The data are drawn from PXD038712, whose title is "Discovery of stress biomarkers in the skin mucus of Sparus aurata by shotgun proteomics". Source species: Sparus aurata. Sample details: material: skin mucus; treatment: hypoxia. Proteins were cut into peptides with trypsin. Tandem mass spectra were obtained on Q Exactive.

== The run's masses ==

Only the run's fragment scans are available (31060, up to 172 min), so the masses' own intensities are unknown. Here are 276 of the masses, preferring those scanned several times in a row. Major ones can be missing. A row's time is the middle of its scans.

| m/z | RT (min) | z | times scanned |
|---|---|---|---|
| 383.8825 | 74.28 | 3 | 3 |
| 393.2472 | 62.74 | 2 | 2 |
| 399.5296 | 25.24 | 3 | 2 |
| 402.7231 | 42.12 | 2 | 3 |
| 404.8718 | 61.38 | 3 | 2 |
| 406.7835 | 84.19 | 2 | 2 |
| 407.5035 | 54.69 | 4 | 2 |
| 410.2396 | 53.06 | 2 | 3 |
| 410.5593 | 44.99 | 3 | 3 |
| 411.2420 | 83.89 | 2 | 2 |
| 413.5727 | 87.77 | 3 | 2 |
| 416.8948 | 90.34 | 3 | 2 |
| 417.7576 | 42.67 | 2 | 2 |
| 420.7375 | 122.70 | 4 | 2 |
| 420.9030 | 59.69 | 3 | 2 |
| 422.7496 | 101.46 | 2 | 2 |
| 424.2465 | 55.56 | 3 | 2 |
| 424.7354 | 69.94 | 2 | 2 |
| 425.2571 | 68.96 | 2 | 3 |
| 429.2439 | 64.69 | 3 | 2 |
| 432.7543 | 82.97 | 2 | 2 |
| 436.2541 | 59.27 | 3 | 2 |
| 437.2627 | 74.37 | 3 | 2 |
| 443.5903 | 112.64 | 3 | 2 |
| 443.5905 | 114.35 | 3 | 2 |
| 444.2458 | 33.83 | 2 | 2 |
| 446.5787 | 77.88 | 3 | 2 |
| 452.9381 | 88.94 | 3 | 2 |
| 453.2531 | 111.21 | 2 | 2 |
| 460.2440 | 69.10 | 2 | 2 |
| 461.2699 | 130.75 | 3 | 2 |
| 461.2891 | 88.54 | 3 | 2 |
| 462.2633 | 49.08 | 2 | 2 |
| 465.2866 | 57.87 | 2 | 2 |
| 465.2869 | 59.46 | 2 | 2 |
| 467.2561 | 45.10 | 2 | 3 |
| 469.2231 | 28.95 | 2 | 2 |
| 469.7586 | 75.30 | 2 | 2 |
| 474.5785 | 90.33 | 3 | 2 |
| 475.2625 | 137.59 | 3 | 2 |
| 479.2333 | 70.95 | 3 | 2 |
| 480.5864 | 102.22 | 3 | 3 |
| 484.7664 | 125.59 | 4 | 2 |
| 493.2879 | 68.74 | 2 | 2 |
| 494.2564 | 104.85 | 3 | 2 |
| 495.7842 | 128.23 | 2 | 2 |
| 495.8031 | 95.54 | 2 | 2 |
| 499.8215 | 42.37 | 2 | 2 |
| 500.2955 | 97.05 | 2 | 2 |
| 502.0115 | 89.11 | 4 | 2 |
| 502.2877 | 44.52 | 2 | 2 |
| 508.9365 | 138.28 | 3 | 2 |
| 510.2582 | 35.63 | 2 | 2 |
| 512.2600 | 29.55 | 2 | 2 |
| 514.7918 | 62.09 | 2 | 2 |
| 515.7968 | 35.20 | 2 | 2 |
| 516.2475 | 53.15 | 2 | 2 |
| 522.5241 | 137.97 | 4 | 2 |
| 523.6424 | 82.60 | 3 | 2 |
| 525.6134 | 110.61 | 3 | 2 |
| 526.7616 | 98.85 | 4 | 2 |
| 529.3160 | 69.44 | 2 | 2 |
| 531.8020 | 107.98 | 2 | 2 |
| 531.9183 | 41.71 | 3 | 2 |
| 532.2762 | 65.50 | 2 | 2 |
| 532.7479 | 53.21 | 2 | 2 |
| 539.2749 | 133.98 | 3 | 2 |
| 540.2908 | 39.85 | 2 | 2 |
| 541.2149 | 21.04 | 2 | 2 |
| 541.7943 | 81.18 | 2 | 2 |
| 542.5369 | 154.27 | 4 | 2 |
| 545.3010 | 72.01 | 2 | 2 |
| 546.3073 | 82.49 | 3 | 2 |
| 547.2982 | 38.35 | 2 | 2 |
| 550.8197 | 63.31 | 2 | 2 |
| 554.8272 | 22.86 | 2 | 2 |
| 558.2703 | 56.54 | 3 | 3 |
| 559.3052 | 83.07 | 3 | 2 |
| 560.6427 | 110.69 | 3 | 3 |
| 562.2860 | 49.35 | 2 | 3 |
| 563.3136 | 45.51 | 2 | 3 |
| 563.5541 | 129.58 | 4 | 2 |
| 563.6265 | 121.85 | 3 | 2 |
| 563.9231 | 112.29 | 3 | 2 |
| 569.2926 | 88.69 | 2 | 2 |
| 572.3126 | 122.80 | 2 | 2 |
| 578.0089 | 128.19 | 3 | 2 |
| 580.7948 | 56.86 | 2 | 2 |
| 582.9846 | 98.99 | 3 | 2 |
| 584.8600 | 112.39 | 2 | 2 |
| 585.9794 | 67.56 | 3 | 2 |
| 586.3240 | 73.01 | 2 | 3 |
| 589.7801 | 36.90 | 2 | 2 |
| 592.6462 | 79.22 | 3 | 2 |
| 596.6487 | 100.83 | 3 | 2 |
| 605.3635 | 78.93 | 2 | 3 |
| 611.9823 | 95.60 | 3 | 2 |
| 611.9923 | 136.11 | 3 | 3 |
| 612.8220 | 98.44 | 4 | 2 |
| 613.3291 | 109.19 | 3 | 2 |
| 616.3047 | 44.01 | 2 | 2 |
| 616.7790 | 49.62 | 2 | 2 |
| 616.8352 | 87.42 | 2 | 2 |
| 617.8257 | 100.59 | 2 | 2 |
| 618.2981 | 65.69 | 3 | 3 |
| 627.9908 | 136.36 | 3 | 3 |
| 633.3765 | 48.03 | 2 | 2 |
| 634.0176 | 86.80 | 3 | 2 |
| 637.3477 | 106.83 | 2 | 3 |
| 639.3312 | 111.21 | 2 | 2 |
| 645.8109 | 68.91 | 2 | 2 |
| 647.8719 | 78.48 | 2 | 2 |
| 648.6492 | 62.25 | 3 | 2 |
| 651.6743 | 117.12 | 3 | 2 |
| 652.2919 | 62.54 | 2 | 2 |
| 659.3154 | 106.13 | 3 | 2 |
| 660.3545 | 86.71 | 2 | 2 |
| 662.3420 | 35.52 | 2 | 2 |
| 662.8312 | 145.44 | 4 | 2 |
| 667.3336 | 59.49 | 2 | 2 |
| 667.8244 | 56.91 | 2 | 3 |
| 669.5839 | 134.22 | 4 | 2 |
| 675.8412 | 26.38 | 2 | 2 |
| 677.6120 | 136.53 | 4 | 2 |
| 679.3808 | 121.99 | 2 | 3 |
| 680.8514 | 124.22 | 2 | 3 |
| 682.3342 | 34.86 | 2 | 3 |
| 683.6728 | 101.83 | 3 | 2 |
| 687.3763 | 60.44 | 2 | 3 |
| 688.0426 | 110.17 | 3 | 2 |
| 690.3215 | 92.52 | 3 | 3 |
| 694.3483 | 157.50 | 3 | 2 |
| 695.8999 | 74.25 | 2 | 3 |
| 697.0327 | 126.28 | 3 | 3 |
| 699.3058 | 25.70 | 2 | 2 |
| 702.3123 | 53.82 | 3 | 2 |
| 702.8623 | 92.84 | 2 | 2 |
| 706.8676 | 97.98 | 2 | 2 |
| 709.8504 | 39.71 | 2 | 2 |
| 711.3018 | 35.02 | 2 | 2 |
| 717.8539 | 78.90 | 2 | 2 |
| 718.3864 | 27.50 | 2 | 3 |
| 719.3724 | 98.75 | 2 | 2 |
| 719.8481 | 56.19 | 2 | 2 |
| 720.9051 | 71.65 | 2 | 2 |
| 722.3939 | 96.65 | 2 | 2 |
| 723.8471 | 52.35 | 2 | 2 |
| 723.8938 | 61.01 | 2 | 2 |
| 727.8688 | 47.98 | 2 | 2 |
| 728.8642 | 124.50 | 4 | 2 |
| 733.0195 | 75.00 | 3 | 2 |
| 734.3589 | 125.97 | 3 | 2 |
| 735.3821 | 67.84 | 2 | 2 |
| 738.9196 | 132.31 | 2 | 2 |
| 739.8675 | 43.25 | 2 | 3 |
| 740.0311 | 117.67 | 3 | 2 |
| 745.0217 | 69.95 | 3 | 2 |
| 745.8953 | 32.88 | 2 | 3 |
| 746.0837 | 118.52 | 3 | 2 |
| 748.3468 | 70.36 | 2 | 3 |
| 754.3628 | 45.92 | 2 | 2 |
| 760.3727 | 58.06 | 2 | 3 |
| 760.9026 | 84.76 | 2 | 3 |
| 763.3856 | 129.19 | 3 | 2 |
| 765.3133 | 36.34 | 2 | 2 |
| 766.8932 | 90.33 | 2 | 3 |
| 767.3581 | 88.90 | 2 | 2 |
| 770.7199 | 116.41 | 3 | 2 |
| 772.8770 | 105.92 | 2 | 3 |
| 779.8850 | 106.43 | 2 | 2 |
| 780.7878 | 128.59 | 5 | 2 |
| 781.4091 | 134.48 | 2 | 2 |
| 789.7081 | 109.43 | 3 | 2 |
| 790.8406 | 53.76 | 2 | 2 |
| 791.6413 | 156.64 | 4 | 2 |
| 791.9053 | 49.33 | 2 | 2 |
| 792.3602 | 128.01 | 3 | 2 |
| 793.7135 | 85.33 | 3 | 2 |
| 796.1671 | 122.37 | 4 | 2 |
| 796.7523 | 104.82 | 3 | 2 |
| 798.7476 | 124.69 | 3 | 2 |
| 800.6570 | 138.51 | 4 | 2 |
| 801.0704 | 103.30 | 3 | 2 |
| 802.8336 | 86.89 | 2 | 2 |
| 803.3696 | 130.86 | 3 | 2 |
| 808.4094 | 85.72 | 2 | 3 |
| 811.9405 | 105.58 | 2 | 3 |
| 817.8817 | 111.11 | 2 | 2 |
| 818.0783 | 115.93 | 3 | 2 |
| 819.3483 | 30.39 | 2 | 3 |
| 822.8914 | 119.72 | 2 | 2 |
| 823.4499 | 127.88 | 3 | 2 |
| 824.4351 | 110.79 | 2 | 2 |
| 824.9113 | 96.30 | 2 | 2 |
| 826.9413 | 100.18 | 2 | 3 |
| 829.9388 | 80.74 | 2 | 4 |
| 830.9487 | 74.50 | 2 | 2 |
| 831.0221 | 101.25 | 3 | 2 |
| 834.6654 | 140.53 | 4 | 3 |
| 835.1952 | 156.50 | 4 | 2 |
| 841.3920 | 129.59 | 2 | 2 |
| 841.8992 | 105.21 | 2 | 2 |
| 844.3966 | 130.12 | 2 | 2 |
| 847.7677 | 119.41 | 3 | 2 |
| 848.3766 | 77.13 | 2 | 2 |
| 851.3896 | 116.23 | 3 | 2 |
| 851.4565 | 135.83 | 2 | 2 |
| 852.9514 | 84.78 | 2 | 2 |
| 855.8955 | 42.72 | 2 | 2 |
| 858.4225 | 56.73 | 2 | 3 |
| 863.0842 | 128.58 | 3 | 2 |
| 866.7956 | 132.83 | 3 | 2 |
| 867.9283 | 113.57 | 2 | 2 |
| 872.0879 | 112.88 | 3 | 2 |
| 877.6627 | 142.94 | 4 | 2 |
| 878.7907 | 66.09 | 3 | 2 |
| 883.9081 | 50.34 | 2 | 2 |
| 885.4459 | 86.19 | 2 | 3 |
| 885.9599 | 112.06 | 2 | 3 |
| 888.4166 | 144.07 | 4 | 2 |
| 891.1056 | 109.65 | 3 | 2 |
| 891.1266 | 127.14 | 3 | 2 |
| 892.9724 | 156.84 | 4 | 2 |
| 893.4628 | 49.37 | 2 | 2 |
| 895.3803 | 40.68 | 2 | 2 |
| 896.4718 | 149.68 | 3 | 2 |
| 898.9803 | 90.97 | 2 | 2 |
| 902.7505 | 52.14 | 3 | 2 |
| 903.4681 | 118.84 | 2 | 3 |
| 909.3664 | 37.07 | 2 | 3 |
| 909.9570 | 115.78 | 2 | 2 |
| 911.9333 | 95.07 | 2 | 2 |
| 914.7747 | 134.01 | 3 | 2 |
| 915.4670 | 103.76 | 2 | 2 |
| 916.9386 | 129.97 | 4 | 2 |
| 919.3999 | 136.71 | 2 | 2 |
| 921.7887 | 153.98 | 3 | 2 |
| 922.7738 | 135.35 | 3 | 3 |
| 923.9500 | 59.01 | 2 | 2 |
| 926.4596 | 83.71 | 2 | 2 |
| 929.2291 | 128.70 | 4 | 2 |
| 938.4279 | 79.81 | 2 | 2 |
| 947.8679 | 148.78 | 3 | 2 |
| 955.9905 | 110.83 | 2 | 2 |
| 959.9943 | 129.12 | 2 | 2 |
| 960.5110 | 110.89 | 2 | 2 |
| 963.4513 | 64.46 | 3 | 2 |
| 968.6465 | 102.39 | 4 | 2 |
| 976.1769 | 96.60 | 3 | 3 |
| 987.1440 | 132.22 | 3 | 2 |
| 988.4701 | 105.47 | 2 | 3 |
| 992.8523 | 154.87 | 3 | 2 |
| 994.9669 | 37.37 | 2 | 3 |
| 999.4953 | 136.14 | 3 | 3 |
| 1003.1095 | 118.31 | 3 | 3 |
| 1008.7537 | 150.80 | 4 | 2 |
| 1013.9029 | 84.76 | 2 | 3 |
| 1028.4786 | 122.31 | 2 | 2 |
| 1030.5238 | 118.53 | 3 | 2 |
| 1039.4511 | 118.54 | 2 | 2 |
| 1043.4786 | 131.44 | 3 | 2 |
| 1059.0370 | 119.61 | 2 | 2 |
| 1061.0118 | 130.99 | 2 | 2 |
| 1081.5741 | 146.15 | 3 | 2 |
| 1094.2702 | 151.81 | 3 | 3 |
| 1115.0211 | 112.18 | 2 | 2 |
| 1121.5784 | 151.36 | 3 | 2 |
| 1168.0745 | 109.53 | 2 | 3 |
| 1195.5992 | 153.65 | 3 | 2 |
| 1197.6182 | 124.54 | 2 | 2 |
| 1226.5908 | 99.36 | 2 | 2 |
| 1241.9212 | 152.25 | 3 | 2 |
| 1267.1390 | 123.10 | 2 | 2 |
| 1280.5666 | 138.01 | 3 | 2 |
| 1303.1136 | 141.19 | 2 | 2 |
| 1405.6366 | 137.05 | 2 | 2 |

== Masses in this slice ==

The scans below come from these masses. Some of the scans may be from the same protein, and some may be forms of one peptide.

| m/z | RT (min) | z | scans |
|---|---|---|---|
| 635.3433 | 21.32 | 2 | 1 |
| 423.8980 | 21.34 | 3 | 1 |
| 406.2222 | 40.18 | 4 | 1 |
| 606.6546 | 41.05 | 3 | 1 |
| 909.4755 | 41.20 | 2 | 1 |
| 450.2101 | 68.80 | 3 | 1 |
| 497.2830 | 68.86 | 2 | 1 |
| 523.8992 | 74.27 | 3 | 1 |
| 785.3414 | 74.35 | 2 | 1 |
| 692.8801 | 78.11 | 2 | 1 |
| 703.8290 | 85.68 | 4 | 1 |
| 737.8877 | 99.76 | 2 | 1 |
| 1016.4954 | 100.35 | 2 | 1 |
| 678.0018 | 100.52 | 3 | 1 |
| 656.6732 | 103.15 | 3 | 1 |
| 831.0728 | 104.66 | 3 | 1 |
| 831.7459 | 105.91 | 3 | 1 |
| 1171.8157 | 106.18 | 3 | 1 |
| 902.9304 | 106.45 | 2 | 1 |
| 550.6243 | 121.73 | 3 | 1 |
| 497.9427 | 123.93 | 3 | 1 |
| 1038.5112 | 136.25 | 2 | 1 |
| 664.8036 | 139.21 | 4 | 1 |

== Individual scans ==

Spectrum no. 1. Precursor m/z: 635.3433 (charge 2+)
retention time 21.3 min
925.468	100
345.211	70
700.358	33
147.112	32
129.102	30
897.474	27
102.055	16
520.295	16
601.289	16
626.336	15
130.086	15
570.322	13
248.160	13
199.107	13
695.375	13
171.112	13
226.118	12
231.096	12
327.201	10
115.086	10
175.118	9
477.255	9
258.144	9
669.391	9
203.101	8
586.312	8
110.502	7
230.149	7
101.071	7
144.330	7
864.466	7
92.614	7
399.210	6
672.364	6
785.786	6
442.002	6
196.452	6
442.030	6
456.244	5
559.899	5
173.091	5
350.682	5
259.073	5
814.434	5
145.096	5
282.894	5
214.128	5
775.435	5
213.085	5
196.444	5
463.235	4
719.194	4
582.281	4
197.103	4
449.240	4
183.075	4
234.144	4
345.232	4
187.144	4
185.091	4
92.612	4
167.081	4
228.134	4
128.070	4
Assigned peaks: imm. Q 101.071; imm. E 102.055; y1-H2O+ 129.102; y1-NH3+ 130.086; y1+ 147.112; internal PT-CO 171.112; internal PT 199.107; a2+ 203.101; b2-H2O+ 213.085; internal PQ 226.118; y2-H2O+ 230.149; b2+ 231.096; y2+ 248.160; y3-H2O+ 327.201; y3+ 345.211; b6++ 350.682; b7++ 399.210; y4-NH3+ 456.244; b8++ 463.235; y9++ 520.295; y5+ 570.322; b5+ 601.289; precursor-H2O++ 626.336; y6+ 669.391; a6+ 672.364; b6+ 700.358; a8+ 897.474; b8+ 925.468
ID: TEVRDVPQPTK 99%
Protein: POF1B helix-loop-helix domain-containing protein (pof1b, A0A671VMM5)

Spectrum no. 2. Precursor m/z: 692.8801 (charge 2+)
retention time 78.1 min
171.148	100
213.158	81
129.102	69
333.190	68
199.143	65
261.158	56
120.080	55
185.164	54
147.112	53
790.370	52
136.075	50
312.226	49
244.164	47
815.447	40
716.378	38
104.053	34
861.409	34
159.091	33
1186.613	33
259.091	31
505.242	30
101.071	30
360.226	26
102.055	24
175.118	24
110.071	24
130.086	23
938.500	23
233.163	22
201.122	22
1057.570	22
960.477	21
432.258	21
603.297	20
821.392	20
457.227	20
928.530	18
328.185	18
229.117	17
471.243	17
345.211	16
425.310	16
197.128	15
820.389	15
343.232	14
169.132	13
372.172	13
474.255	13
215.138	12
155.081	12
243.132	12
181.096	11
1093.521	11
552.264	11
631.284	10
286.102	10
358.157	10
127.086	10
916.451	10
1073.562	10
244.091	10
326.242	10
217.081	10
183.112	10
Assigned peaks: imm. E 102.055; y1-H2O+ 129.102; y1-NH3+ 130.086; y1+ 147.112; a2+ 171.148; b2+ 199.143; y2+ 244.164; internal IVI 326.242; b3+ 328.185; y3+ 345.211; internal VEE 358.157; internal EEI 372.172; b4+ 457.227; internal VEEI 471.243; y4+ 474.255; y5+ 603.297; y6+ 716.378; y7+ 815.447; y8+ 928.530; y9+ 1057.570; y10+ 1186.613
ID: VVEEIVIEETPK 99%
Protein: Thymopoietin b (TMPO, A0A671VAU6)

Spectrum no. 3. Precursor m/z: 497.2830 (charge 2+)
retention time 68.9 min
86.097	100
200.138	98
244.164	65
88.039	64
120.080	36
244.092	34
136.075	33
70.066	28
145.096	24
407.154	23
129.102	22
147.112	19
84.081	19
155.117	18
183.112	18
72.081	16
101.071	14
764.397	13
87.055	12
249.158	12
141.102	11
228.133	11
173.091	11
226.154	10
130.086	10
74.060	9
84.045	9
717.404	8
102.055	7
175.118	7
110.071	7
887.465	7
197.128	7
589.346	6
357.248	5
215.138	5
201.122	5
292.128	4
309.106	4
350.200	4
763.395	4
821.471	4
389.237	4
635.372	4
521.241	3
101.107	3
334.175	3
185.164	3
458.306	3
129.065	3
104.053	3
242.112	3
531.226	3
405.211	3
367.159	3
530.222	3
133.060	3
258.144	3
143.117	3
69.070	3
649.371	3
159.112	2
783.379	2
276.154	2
Assigned peaks: imm. V 72.081; a1+ 74.060; imm. E-H2O 84.045; imm. K-NH3 84.081; imm. L/I 86.097; imm. K 101.107; imm. E 102.055; imm. F 120.080; y1-H2O+ 129.102; y1-NH3+ 130.086; a2+ 145.096; y1+ 147.112; b2+ 173.091; b3-H2O+ 242.112; y2-H2O+ 258.144; y2+ 276.154; internal SVF 334.175; y3+ 389.237; internal ASVF 405.211; y5+ 635.372; y7+ 821.471
ID: TASVFVLEK 99%
Protein: THO complex subunit 3 (THOC3, A0A671UEL8)

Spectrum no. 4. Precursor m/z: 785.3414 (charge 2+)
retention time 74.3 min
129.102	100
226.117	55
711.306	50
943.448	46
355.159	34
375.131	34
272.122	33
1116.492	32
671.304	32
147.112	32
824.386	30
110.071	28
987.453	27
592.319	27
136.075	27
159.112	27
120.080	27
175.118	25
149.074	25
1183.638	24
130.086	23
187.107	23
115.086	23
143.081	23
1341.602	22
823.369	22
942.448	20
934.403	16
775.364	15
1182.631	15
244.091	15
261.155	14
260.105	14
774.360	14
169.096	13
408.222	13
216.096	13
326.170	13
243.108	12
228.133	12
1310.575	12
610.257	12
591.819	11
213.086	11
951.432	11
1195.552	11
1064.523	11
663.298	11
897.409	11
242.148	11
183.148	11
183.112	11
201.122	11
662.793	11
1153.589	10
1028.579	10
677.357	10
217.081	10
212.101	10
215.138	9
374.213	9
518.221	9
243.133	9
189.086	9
Assigned peaks: imm. H 110.071; imm. F 120.080; y1-H2O+ 129.102; y1-NH3+ 130.086; imm. Y 136.075; y1+ 147.112; b2+ 260.105; y2+ 261.155; b3+ 375.131; y3+ 408.222; y11-NH3++ 711.306; y6+ 823.369; y7-NH3+ 934.403; y7+ 951.432; y9+ 1195.552; y10+ 1310.575
ID: MQDMLQHYDFNK 99%
Protein: EH-domain containing 4 (ehd4, A0A671V8X3)
Further peaks fit a co-eluting peptide: LNPQEYLTSTSC(cam)R (2+), giving y1+ 175.118; b2+ 228.133; y5+ 610.257; y7+ 824.386; y8+ 987.453; y9+ 1116.492; y11+ 1341.602

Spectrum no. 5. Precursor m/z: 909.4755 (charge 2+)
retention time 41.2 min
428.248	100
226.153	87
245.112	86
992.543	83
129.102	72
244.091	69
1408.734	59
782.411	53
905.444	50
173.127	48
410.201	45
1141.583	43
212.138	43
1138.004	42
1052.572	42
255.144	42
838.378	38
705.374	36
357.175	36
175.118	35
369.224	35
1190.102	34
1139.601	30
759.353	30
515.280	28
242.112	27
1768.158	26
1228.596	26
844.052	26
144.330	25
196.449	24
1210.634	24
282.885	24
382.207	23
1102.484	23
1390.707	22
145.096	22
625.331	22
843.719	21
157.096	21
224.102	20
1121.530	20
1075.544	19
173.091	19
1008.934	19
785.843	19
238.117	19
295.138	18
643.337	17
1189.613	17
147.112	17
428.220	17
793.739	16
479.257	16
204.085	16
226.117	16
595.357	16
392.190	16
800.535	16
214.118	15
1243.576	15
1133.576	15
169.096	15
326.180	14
Assigned peaks: y1-H2O+ 129.102; y1+ 147.112; b2+ 244.091; b3+ 357.175; b4-H2O+ 410.201; y7+ 782.411; b9-H2O+ 905.444; y9+ 992.543
ID: NELAANNVPLPSGEHKK 90%
Protein: Thymopoietin b (TMPO, A0A671VAU6)
Further peaks fit a co-eluting peptide: PSGPAPTASPAAAVQSPPSK (2+), giving b3+ 242.112; y4+ 428.248; y5+ 515.280; y6+ 643.337; y11+ 1052.572; y12+ 1139.601; y13+ 1210.634; y15+ 1408.734

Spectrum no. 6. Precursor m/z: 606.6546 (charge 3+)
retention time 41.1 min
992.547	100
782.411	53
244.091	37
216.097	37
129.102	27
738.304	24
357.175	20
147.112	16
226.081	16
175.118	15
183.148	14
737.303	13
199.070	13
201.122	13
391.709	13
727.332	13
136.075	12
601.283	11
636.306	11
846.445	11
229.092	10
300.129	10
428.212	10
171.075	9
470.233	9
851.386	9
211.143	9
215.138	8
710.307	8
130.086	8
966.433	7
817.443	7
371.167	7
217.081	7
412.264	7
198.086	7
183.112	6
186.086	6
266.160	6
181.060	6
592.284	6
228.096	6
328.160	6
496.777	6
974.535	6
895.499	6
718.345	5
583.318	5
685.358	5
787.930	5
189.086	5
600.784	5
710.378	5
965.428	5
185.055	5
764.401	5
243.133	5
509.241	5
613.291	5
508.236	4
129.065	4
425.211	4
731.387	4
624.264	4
The same neutral mass as scan 5, at another charge and at about the same time. Shared peaks include scan 5's b2+, b3+, y1+, y7+ and y9+.
Assigned peaks: y1-H2O+ 129.102; y1-NH3+ 130.086; y1+ 147.112; internal PL-CO 183.148; internal AN 186.086; internal PL 211.143; internal EL-CO 215.138; a2+ 216.097; b2-H2O+ 226.081; internal NN 229.092; internal EL 243.133; b2+ 244.091; internal HK 266.160; internal ANN 300.129; internal NNV 328.160; b3+ 357.175; internal AANN 371.167; y7++ 391.709; y3+ 412.264; internal NNVP 425.211; b4+ 428.212; y9++ 496.777; b6+ 613.291; internal PSGEHK 636.306; y6+ 685.358; b7-NH3+ 710.307; b7+ 727.332; y14++ 731.387; y7-H2O+ 764.401; y7+ 782.411; y15++ 787.930; y8+ 895.499; y9-H2O+ 974.535; y9+ 992.547
ID: NELAANNVPLPSGEHKK 99%
Protein: Thymopoietin b (TMPO, A0A671VAU6)

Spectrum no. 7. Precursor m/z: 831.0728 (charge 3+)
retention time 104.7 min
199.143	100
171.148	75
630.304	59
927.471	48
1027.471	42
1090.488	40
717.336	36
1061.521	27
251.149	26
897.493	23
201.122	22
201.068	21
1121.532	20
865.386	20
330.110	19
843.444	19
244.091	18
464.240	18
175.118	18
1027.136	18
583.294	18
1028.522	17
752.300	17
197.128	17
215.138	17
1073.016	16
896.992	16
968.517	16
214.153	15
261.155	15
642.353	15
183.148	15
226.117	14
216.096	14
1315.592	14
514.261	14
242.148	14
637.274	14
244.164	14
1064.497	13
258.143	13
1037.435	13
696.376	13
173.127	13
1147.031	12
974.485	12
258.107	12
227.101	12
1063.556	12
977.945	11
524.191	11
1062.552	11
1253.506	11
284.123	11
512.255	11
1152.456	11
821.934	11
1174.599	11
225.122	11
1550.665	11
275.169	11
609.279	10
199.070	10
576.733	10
Assigned peaks: a2+ 171.148; b2+ 199.143; y2-NH3+ 258.143; y2+ 275.169; y8++ 464.240; internal PEC(cam)H 524.191; y5+ 630.304; internal PEC(cam)HL 637.274; y6+ 717.336; internal PEC(cam)HLD 752.300; y8+ 927.471; y9+ 1028.522; y19++ 1090.488; y20++ 1147.031; y12+ 1315.592
ID: VVIPEC(cam)HLDLGDDTPLSPEEQK 90%
Protein: Pleckstrin homology domain containing, family A member 6 (plekha6, A0A671TV36)

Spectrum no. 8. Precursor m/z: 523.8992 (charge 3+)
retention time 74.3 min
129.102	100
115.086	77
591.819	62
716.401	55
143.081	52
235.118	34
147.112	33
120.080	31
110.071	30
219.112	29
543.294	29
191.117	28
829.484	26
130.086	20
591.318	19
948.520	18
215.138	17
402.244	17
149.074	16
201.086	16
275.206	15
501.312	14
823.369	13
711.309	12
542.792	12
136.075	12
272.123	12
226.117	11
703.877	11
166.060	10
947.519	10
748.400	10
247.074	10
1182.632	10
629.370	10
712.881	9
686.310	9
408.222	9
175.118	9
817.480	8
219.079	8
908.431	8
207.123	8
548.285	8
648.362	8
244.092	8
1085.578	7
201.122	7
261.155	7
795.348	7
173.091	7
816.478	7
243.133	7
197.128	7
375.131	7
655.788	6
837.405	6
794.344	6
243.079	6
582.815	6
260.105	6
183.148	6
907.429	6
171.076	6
The same neutral mass as scan 4, at another charge and at about the same time. Recurring here: scan 4's b2+, b3+, y1+, y2+, y3+ and y6+.
Assigned peaks: imm. H 110.071; imm. F 120.080; y1-H2O+ 129.102; y1-NH3+ 130.086; imm. Y 136.075; y1+ 147.112; b2-NH3+ 243.079; b2+ 260.105; y2+ 261.155; b3+ 375.131; y3+ 408.222; y10++ 655.788; y5+ 686.310; y11-NH3++ 711.309; y6+ 823.369
ID: MQDMLQHYDFNK 99%
Protein: EH-domain containing 4 (ehd4, A0A671V8X3)

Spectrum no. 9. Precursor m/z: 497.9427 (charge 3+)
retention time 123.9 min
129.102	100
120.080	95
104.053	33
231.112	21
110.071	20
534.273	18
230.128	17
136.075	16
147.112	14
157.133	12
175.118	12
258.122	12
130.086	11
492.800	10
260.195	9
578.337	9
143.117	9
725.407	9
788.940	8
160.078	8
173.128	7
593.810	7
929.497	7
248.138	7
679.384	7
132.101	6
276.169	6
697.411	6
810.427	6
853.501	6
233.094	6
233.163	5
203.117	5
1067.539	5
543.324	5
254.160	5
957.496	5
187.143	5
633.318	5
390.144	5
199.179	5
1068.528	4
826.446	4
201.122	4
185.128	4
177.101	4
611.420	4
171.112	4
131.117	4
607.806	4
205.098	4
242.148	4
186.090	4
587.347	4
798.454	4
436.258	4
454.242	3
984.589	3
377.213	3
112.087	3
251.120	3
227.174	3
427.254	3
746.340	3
Assigned peaks: imm. M 104.053; imm. R-NH3 112.087; imm. F 120.080; y1+ 132.101; a2+ 248.138; b2-H2O+ 258.122; y2+ 260.195; b3-NH3+ 390.144; y8++ 492.800; b9-H2O++ 534.273; y9++ 543.324; internal PRPLN 578.337; b10-H2O++ 607.806; internal PRPLNF 725.407; y8+ 984.589; b9-H2O+ 1067.539; b9-NH3+ 1068.528
ID: QFMTPRPLNFKL 90%
Protein: Tryptophan--tRNA ligase, cytoplasmic (WARS1, A0A671TUI4)

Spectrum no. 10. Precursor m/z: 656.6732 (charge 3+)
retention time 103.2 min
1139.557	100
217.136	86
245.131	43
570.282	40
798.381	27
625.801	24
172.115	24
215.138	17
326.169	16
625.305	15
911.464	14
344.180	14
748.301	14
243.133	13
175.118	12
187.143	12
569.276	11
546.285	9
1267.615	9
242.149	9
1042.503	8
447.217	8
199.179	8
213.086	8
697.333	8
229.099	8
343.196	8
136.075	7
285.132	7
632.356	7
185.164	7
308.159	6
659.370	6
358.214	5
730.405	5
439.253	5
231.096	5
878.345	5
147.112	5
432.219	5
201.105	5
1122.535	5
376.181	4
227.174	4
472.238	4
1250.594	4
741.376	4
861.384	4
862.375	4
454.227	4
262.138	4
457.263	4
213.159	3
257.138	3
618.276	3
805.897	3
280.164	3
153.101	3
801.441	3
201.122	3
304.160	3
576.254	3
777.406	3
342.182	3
Assigned peaks: y1+ 175.118; internal TL-CO 187.143; internal LI-CO 199.179; internal PM-CO 201.105; internal ET-H2O 213.086; internal TL 215.138; a2+ 217.136; internal LI 227.174; internal PM 229.099; internal ET 231.096; internal LQ 242.149; internal IE 243.133; b2+ 245.131; y2+ 304.160; internal IET-H2O 326.169; internal PMI 342.182; internal TLQ 343.196; internal IET 344.180; b3+ 358.214; y3+ 432.219; internal LIET 457.263; internal ETLQ 472.238; y4+ 569.276; y9++ 570.282; y10-H2O++ 625.305; y10-NH3++ 625.801; y5+ 697.333; y12++ 741.376; y6+ 798.381; y13++ 805.897; y7+ 911.464; y8+ 1042.503; y9-NH3+ 1122.535; y9+ 1139.557; y10-NH3+ 1250.594; y10+ 1267.615
ID: MLIETLQPMITQHQER 99%
Protein: Tryptophan--tRNA ligase, cytoplasmic (WARS1, A0A671TUI4)
Further peaks fit a co-eluting peptide: HFSGFGDISTNAAIVANDK (3+), giving y1+ 147.112; y2+ 262.138; b2+ 285.132; y3+ 376.181; y4+ 447.217; y5+ 546.285; b5+ 576.254; y6+ 659.370; y7+ 730.405; b7+ 748.301; y8+ 801.441; b8+ 861.384

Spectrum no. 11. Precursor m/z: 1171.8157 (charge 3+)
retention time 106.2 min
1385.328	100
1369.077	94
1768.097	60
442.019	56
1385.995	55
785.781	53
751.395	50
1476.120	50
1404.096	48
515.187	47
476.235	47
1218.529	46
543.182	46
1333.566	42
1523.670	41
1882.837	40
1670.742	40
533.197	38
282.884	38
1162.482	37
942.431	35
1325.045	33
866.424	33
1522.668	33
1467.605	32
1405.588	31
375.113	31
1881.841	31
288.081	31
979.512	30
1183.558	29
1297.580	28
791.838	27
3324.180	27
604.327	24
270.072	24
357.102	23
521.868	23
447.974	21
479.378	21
Assigned peaks: b3-H2O+ 270.072; b3+ 288.081; b4-H2O+ 357.102; b4+ 375.113; y4+ 476.235; b5-H2O+ 543.182; y5+ 604.327; y6+ 751.395; y7+ 866.424; y8+ 979.512; y22++ 1218.529; y26++ 1404.096; y28-NH3++ 1467.605; y28++ 1476.120; y13+ 1522.668; y13+ iso1 1523.670; y16+ 1881.841; y16+ iso1 1882.837
ID: DGDSWGSAANDGSGDTHPDFPEDSDIDFKDVDK selected as M+2 85%
Protein: Peptidyl-prolyl cis-trans isomerase D (PPID, A0A671VPQ7)

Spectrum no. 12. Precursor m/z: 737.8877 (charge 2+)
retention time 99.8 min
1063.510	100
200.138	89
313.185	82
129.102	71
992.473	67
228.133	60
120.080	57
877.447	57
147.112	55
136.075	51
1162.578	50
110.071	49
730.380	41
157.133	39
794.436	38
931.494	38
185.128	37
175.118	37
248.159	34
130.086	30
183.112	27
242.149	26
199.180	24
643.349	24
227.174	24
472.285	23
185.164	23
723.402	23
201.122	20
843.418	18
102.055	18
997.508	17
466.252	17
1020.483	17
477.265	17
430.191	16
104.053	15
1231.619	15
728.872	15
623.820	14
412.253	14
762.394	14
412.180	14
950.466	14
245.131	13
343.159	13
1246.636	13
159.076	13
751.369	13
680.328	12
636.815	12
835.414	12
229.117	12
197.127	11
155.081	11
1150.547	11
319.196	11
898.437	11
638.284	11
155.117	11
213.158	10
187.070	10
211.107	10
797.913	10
Assigned peaks: imm. F 120.080; a2+ 157.133; y1+ 175.118; b2+ 185.128; b3+ 313.185; b4+ 412.253; y4+ 472.285; y12-H2O++ 636.815; y6+ 643.349; precursor-H2O++ 728.872; y7+ 730.380; y8+ 877.447; y9+ 992.473; y10+ 1063.510; y11+ 1162.578
ID: ALQVADFSGNPLSR 99%
Protein: Leucine rich repeat containing 1 (LRRC1, A0A671YUR9)
Further peaks fit a co-eluting peptide: NLDSLHAFVSAATK (2+), giving y1+ 147.112; b2+ 228.133; y2+ 248.159; y3+ 319.196; b3+ 343.159; b4+ 430.191; y5+ 477.265; b6+ 680.328; y7+ 723.402; b7+ 751.369; y8+ 794.436; b8+ 898.437; y9+ 931.494; b9+ 997.508; y12+ 1246.636

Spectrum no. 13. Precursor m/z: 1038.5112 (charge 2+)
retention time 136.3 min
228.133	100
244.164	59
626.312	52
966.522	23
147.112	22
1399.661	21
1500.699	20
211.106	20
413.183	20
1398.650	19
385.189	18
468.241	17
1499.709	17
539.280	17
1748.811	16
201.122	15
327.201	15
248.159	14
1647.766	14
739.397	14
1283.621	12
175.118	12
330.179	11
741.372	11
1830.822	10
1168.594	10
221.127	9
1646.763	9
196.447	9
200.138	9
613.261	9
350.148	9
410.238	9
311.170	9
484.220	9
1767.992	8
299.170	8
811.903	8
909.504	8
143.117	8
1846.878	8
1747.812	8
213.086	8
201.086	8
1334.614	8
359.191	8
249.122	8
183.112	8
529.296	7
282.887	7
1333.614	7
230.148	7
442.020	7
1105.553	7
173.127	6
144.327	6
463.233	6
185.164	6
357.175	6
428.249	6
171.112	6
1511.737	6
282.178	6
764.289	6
Assigned peaks: no assignments
ID: unassigned

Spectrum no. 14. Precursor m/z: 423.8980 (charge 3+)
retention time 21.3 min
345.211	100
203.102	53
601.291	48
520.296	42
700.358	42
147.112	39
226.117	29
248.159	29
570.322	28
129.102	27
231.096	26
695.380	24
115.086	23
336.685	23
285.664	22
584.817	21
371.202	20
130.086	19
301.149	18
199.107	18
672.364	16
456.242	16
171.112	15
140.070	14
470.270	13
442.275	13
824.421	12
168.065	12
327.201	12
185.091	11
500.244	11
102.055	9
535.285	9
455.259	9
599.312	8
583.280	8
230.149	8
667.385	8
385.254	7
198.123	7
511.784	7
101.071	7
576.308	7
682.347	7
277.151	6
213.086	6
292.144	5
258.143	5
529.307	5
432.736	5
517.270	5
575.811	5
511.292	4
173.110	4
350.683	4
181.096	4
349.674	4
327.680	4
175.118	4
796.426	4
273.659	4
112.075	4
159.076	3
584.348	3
The same neutral mass as scan 1, in a different charge state and at about the same time. Recurring here: scan 1's b5+, b6+, b6++, y1+, y2+, y3+, y5+ and y9++.
Assigned peaks: imm. Q 101.071; imm. E 102.055; y1-H2O+ 129.102; y1-NH3+ 130.086; y1+ 147.112; internal PT-CO 171.112; y3++ 173.110; internal PT-H2O 181.096; internal PQ-CO 198.123; internal PT 199.107; a2+ 203.102; b2-H2O+ 213.086; internal PQ 226.117; y2-H2O+ 230.149; b2+ 231.096; y2+ 248.159; y5-NH3++ 277.151; y5++ 285.664; b5-H2O++ 292.144; b5++ 301.149; y3-H2O+ 327.201; y3+ 345.211; b6++ 350.683; internal VRD 371.202; y4-H2O+ 455.259; y4-NH3+ 456.242; internal VRDV 470.270; internal EVRD 500.244; y9-H2O++ 511.292; y9-NH3++ 511.784; y9++ 520.296; y5+ 570.322; y10-H2O++ 575.811; y10-NH3++ 576.308; b5-H2O+ 583.280; y10++ 584.817; b5+ 601.291; a6+ 672.364; b6-H2O+ 682.347; b6+ 700.358
ID: TEVRDVPQPTK 99%
Protein: POF1B helix-loop-helix domain-containing protein (pof1b, A0A671VMM5)

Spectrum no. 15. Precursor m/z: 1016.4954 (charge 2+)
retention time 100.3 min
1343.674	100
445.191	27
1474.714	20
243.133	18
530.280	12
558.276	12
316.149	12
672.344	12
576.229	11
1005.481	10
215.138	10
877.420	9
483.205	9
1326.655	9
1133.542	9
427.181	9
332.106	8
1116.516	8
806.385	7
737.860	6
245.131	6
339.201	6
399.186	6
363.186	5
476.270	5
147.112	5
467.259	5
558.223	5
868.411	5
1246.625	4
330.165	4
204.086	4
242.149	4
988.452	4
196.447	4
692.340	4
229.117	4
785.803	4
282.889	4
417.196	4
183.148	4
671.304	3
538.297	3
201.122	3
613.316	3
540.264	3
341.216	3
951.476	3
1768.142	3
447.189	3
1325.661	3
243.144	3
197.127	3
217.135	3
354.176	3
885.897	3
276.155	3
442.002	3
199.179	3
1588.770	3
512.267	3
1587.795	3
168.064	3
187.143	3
Assigned peaks: y1+ 147.112; internal LS 201.122; a2+ 215.138; internal IM-CO 217.135; internal DI 229.117; internal LQ 242.149; b2+ 243.133; internal IM 245.131; y2+ 276.155; internal SDI 316.149; b3+ 330.165; internal ESD 332.106; internal PLQ 339.201; y3+ 363.186; a4+ 417.196; b4-H2O+ 427.181; b4+ 445.191; internal SDIM 447.189; internal PLQQ 467.259; y4+ 476.270; a5+ 530.280; internal PLQQA 538.297; b5-H2O+ 540.264; b5+ 558.276; b6-H2O+ 671.304; y12++ 672.344; y6+ 692.340; y13++ 737.860; y7+ 806.385; y8+ 877.420; y9-NH3+ 988.452; y9+ 1005.481; y10-NH3+ 1116.516; y10+ 1133.542; y11+ 1246.625; y12-H2O+ 1325.661; y12-NH3+ 1326.655; y12+ 1343.674; y13+ 1474.714; y14+ 1587.795
ID: LESDIMPLQQANSELSEK 99%
Protein: Nucleoprotein TPR (TPR, A0A671WMD6)

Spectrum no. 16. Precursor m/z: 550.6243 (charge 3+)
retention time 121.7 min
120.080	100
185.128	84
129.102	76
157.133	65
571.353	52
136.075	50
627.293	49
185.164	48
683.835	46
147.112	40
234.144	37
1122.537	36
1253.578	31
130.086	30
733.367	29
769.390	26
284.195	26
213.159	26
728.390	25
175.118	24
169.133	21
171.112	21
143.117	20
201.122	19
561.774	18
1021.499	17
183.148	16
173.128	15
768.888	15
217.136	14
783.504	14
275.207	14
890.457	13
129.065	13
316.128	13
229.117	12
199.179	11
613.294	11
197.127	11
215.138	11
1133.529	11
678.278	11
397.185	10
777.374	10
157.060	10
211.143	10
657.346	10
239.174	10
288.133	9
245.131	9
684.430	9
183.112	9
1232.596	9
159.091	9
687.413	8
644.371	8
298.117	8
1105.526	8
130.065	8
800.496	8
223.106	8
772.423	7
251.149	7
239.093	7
Assigned peaks: y1-H2O+ 129.102; y1-NH3+ 130.086; y1+ 147.112; a2+ 157.133; b2+ 185.128; y2+ 234.144; b3+ 284.195; y9++ 561.774; y10++ 627.293; y11++ 683.835; y12++ 733.367; y13++ 768.888; y13++ iso1 769.390; y6+ 777.374; y7+ 890.457; y8+ 1021.499; y9+ 1122.537; y10+ 1253.578
ID: IAVLMTMIREEESK 99%
Protein: EH-domain containing 4 (ehd4, A0A671V8X3)

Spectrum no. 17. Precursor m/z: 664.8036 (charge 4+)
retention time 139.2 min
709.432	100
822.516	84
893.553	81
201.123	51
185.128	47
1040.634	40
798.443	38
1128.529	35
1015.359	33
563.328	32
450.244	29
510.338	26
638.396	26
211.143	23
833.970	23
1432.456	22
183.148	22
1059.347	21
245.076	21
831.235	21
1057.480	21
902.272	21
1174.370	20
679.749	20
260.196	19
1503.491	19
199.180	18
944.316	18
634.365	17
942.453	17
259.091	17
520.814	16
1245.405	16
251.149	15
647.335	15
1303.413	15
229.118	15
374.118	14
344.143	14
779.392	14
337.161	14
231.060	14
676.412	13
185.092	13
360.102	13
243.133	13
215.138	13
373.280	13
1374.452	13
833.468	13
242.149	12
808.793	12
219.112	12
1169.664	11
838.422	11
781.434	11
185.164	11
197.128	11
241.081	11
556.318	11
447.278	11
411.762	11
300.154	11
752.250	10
Assigned peaks: b2+ 185.128; y2+ 260.196; b3+ 300.154; internal AQH 337.161; internal LDD 344.143; internal DDE 360.102; y3+ 373.280; internal DEE 374.118; y7++ 411.762; y8++ 447.278; internal LAQH 450.244; y4+ 510.338; y9++ 520.814; y5+ 638.396; b12++ 679.749; y6+ 709.432; b14++ 808.793; y7+ 822.516; y8+ 893.553; b9+ 1015.359; y10+ 1169.664
ID: LADC(cam)DHDGMLDDEEFALAQHLIK 99%
Protein: EH-domain containing 4 (ehd4, A0A671V8X3)

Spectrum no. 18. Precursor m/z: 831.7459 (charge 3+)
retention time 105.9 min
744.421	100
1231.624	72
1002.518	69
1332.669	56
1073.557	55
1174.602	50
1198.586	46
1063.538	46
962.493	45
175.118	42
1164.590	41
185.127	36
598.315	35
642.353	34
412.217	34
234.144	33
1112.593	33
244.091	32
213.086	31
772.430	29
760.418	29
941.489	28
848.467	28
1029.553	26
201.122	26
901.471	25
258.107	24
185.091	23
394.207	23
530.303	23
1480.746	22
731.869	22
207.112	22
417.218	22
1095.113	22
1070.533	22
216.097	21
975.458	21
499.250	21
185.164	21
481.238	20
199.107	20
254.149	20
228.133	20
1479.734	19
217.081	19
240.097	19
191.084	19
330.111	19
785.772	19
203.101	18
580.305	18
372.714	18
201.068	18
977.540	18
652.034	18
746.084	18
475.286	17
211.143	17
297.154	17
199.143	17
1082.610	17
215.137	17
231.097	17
Assigned peaks: y2+ 234.144; b3+ 254.149; y8++ 372.714; b5-H2O+ 394.207; b5+ 412.217; y5+ 475.286; b6-H2O+ 481.238; b6+ 499.250; b7-H2O+ 580.305; b7+ 598.315; y8+ 744.421; b10+ 941.489; y10+ 962.493; y11+ 1063.538; b11+ 1070.533; y12+ 1164.590; b12+ 1198.586
ID: GPVGTSVLTEEQMTTMSPTAAAVSK 99%
Protein: Nucleoprotein TPR (TPR, A0A671WMD6)

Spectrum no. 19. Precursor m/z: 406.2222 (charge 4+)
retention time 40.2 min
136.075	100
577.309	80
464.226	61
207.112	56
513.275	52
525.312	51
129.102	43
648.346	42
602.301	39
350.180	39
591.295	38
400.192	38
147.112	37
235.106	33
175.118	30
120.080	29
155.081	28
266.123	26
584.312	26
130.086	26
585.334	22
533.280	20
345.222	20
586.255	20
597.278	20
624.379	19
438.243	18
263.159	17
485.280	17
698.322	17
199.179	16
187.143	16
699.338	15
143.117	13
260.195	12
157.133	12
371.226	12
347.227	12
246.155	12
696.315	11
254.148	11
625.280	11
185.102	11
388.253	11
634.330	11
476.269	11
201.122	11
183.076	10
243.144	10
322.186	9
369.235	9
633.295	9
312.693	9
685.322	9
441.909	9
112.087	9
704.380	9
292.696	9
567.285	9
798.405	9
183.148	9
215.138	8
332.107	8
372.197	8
Assigned peaks: imm. R-NH3 112.087; y1-H2O+ 129.102; y1-NH3+ 130.086; y1+ 147.112; b2-H2O+ 183.076; y2+ 260.195; y4++ 263.159; y5++ 312.693; y6++ 369.235; y3-NH3+ 371.226; y3+ 388.253; b4-H2O+ 438.243; y4+ 525.312; b5-H2O+ 567.285; y5+ 624.379
ID: EAVREQGDLVHQLK 90%
Protein: a variant or close relative of Glycine--tRNA ligase (GARS1, A0A671WF47)
Further peaks fit a co-eluting peptide: NREILDESLK (3+), giving y3+ 347.227; b3+ 400.192; y4+ 476.269; b4+ 513.275; y5+ 591.295; y6+ 704.380

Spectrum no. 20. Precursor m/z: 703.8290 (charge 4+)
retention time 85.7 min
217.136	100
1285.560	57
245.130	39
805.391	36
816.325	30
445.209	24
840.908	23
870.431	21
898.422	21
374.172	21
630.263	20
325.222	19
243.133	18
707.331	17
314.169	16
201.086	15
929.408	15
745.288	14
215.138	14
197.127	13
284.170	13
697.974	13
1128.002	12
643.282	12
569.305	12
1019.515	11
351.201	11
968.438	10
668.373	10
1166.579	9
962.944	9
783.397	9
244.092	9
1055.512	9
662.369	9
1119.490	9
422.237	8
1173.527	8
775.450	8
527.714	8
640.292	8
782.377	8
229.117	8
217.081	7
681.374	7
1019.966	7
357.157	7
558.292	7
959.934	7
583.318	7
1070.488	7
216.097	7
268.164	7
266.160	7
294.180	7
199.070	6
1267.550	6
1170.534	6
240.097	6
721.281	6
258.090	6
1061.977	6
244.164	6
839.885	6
Assigned peaks: internal PV 197.127; internal DT-H2O 199.070; internal EA 201.086; internal LE-CO 215.138; internal TN 216.097; internal DT 217.081; a2+ 217.136; internal ID 229.117; internal LE 243.133; internal NE 244.092; b2+ 245.130; internal PC(cam) 258.090; y2-H2O+ 266.160; internal APV 268.164; y2+ 284.170; internal LEA 314.169; internal PVK 325.222; internal PC(cam)V 357.157; b3+ 374.172; b4+ 445.209; b5+ 558.292; y5+ 630.263; y11++ 643.282; internal PVKPC(cam)V 681.374; y12++ 707.331; y6+ 745.288; y14++ 805.391; y7+ 816.325; y15++ 840.908; y16++ 898.422; y8+ 929.408; y17++ 962.944; y18++ 1019.966; y19-NH3++ 1061.977; y19++ 1070.488; y20-NH3++ 1119.490; y20++ 1128.002; y11-H2O+ 1267.550; y11+ 1285.560
ID: MLEAIDTNEDAPVKPC(cam)VIADC(cam)GEHK 99%
Protein: Peptidyl-prolyl cis-trans isomerase D (PPID, A0A671VPQ7)

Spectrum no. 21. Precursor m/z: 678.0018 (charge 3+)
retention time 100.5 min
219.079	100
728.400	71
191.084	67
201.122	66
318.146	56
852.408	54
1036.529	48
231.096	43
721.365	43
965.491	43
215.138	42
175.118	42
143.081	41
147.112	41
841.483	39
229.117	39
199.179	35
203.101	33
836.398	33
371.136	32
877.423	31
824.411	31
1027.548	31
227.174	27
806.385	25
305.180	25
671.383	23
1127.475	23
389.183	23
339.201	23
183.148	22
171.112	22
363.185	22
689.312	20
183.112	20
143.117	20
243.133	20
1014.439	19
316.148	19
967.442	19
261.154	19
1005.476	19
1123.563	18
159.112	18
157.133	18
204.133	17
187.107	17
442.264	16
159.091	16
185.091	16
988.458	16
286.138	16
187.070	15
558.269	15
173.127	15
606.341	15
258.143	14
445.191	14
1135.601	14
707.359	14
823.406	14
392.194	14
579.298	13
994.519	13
The same neutral mass as scan 15, at another charge and at about the same time. The peaks in common include that scan's b2+, b4+, b5+, y1+, y3+, y7+, y8+ and y9+.
Assigned peaks: y1+ 147.112; a2+ 215.138; b2+ 243.133; y2-H2O+ 258.143; y3+ 363.185; b4+ 445.191; b5+ 558.269; b6+ 689.312; y7+ 806.385; y8+ 877.423; y9-NH3+ 988.458; y9+ 1005.476
ID: LESDIMPLQQANSELSEK 99%
Protein: Nucleoprotein TPR (TPR, A0A671WMD6)
Further peaks fit a co-eluting peptide: SMVALMDTSITGK (2+), giving y2+ 204.133; b2+ 219.079; y3+ 305.180; b3+ 318.146; b4+ 389.183; y6+ 606.341; y7+ 721.365; y8+ 852.408; y9+ 965.491; y10+ 1036.529; y11+ 1135.601

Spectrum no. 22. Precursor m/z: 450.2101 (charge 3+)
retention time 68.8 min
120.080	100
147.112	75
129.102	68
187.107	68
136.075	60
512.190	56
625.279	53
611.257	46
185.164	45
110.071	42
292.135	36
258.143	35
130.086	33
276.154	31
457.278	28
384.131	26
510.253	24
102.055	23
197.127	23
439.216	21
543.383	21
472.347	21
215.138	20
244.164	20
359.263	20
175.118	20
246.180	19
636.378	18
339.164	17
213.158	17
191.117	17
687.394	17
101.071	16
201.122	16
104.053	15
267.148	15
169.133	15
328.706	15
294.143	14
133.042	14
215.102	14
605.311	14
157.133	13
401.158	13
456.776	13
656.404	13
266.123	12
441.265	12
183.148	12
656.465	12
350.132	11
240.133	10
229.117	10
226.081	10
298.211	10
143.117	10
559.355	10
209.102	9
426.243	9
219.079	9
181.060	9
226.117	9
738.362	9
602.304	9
Assigned peaks: imm. Q 101.071; imm. E 102.055; imm. M 104.053; imm. H 110.071; y1-H2O+ 129.102; y1-NH3+ 130.086; imm. Y 136.075; y1+ 147.112; a2+ 219.079; y2-H2O+ 258.143; y2+ 276.154; internal DAY 350.132; b3+ 384.131; y3+ 439.216; y4+ 510.253; b4+ 512.190; b5+ 611.257; y5+ 625.279; y6+ 738.362
ID: DMHQVLDAYEK 99%
Protein: Tryptophan--tRNA ligase, cytoplasmic (WARS1, A0A671TUI4)

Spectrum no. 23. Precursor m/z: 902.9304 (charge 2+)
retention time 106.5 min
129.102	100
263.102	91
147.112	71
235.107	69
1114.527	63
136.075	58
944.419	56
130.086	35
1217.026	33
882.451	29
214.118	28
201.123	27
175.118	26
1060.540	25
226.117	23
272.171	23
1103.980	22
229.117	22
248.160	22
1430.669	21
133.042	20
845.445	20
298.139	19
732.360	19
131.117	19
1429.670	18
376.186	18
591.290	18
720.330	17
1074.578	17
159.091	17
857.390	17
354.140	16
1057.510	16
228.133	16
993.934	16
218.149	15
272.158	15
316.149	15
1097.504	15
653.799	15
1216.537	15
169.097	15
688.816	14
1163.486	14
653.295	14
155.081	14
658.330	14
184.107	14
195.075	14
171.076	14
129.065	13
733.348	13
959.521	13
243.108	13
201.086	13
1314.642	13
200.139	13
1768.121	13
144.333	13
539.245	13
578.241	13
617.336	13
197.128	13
Assigned peaks: y1-H2O+ 129.102; y1-NH3+ 130.086; y1+ 147.112; y2-H2O+ 200.139; y2-NH3+ 201.123; y2+ 218.149; a2+ 235.107; b2+ 263.102; internal IDS-H2O 298.139; internal IDS 316.149; internal SHE 354.140; b3+ 376.186; b5+ 578.241; y5+ 591.290; y6+ 720.330; y7+ 857.390; y8+ 944.419; y9+ 1057.510; y10-NH3+ 1097.504; y10+ 1114.527; y12+ 1314.642; y13+ 1429.670; y13+ iso1 1430.669
ID: DFIDSLGLSHEQNMAK 99%
Protein: Eukaryotic translation initiation factor 3 subunit M (EIF3M, A0A671VKU3)

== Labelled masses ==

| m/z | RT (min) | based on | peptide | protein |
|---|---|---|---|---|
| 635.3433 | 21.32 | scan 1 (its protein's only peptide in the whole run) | TEVRDVPQPTK | pof1b (rests on one peptide) |
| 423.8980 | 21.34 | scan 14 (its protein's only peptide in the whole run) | TEVRDVPQPTK | pof1b (rests on one peptide) |
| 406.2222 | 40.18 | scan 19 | EAVREQGDLVHQLK | a variant or close relative of GARS1 |
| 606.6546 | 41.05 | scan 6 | NELAANNVPLPSGEHKK | TMPO |
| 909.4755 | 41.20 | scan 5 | NELAANNVPLPSGEHKK | TMPO |
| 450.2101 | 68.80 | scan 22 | DMHQVLDAYEK | WARS1 |
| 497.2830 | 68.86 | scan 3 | TASVFVLEK | THOC3 |
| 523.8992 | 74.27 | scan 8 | MQDMLQHYDFNK | ehd4 |
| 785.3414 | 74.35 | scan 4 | MQDMLQHYDFNK | ehd4 |
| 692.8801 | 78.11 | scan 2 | VVEEIVIEETPK | TMPO |
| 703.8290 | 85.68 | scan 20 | MLEAIDTNEDAPVKPC(cam)VIADC(cam)GEHK | PPID |
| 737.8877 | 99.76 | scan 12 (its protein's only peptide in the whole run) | ALQVADFSGNPLSR | LRRC1 (rests on one peptide) |
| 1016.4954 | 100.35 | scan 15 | LESDIMPLQQANSELSEK | TPR |
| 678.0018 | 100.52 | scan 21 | LESDIMPLQQANSELSEK | TPR |
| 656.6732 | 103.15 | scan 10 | MLIETLQPMITQHQER | WARS1 |
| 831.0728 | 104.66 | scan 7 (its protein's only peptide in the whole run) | VVIPEC(cam)HLDLGDDTPLSPEEQK | plekha6 (rests on one peptide) |
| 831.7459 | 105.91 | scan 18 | GPVGTSVLTEEQMTTMSPTAAAVSK | TPR |
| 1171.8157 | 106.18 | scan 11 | DGDSWGSAANDGSGDTHPDFPEDSDIDFKDVDK selected as M+2 | PPID |
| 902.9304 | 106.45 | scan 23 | DFIDSLGLSHEQNMAK | EIF3M |
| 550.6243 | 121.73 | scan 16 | IAVLMTMIREEESK | ehd4 |
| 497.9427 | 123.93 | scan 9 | QFMTPRPLNFKL | WARS1 |
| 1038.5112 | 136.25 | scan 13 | unassigned | - |
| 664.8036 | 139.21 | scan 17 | LADC(cam)DHDGMLDDEEFALAQHLIK | ehd4 |

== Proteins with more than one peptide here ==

- Scans 2, 5 and 6: 2 peptides of Thymopoietin b (TMPO, A0A671VAU6). These scans cover residues 18-34 and 207-218 of its 370 residues.
- Scans 4, 8, 16 and 17: 3 peptides of EH-domain containing 4 (ehd4, A0A671V8X3). These scans cover residues 360-371, 391-404 and 488-510 of its 546 residues.
- Scans 9, 10 and 22: 3 peptides of Tryptophan--tRNA ligase, cytoplasmic (WARS1, A0A671TUI4). These scans cover residues 147-157, 438-453 and 464-475 of its 475 residues.
- Scans 11 and 20: 2 peptides of Peptidyl-prolyl cis-trans isomerase D (PPID, A0A671VPQ7). These scans cover residues 161-218 of its 372 residues.
- Scans 15, 18 and 21: 2 peptides of Nucleoprotein TPR (TPR, A0A671WMD6). These scans cover residues 334-358 and 1260-1277 of its 2277 residues.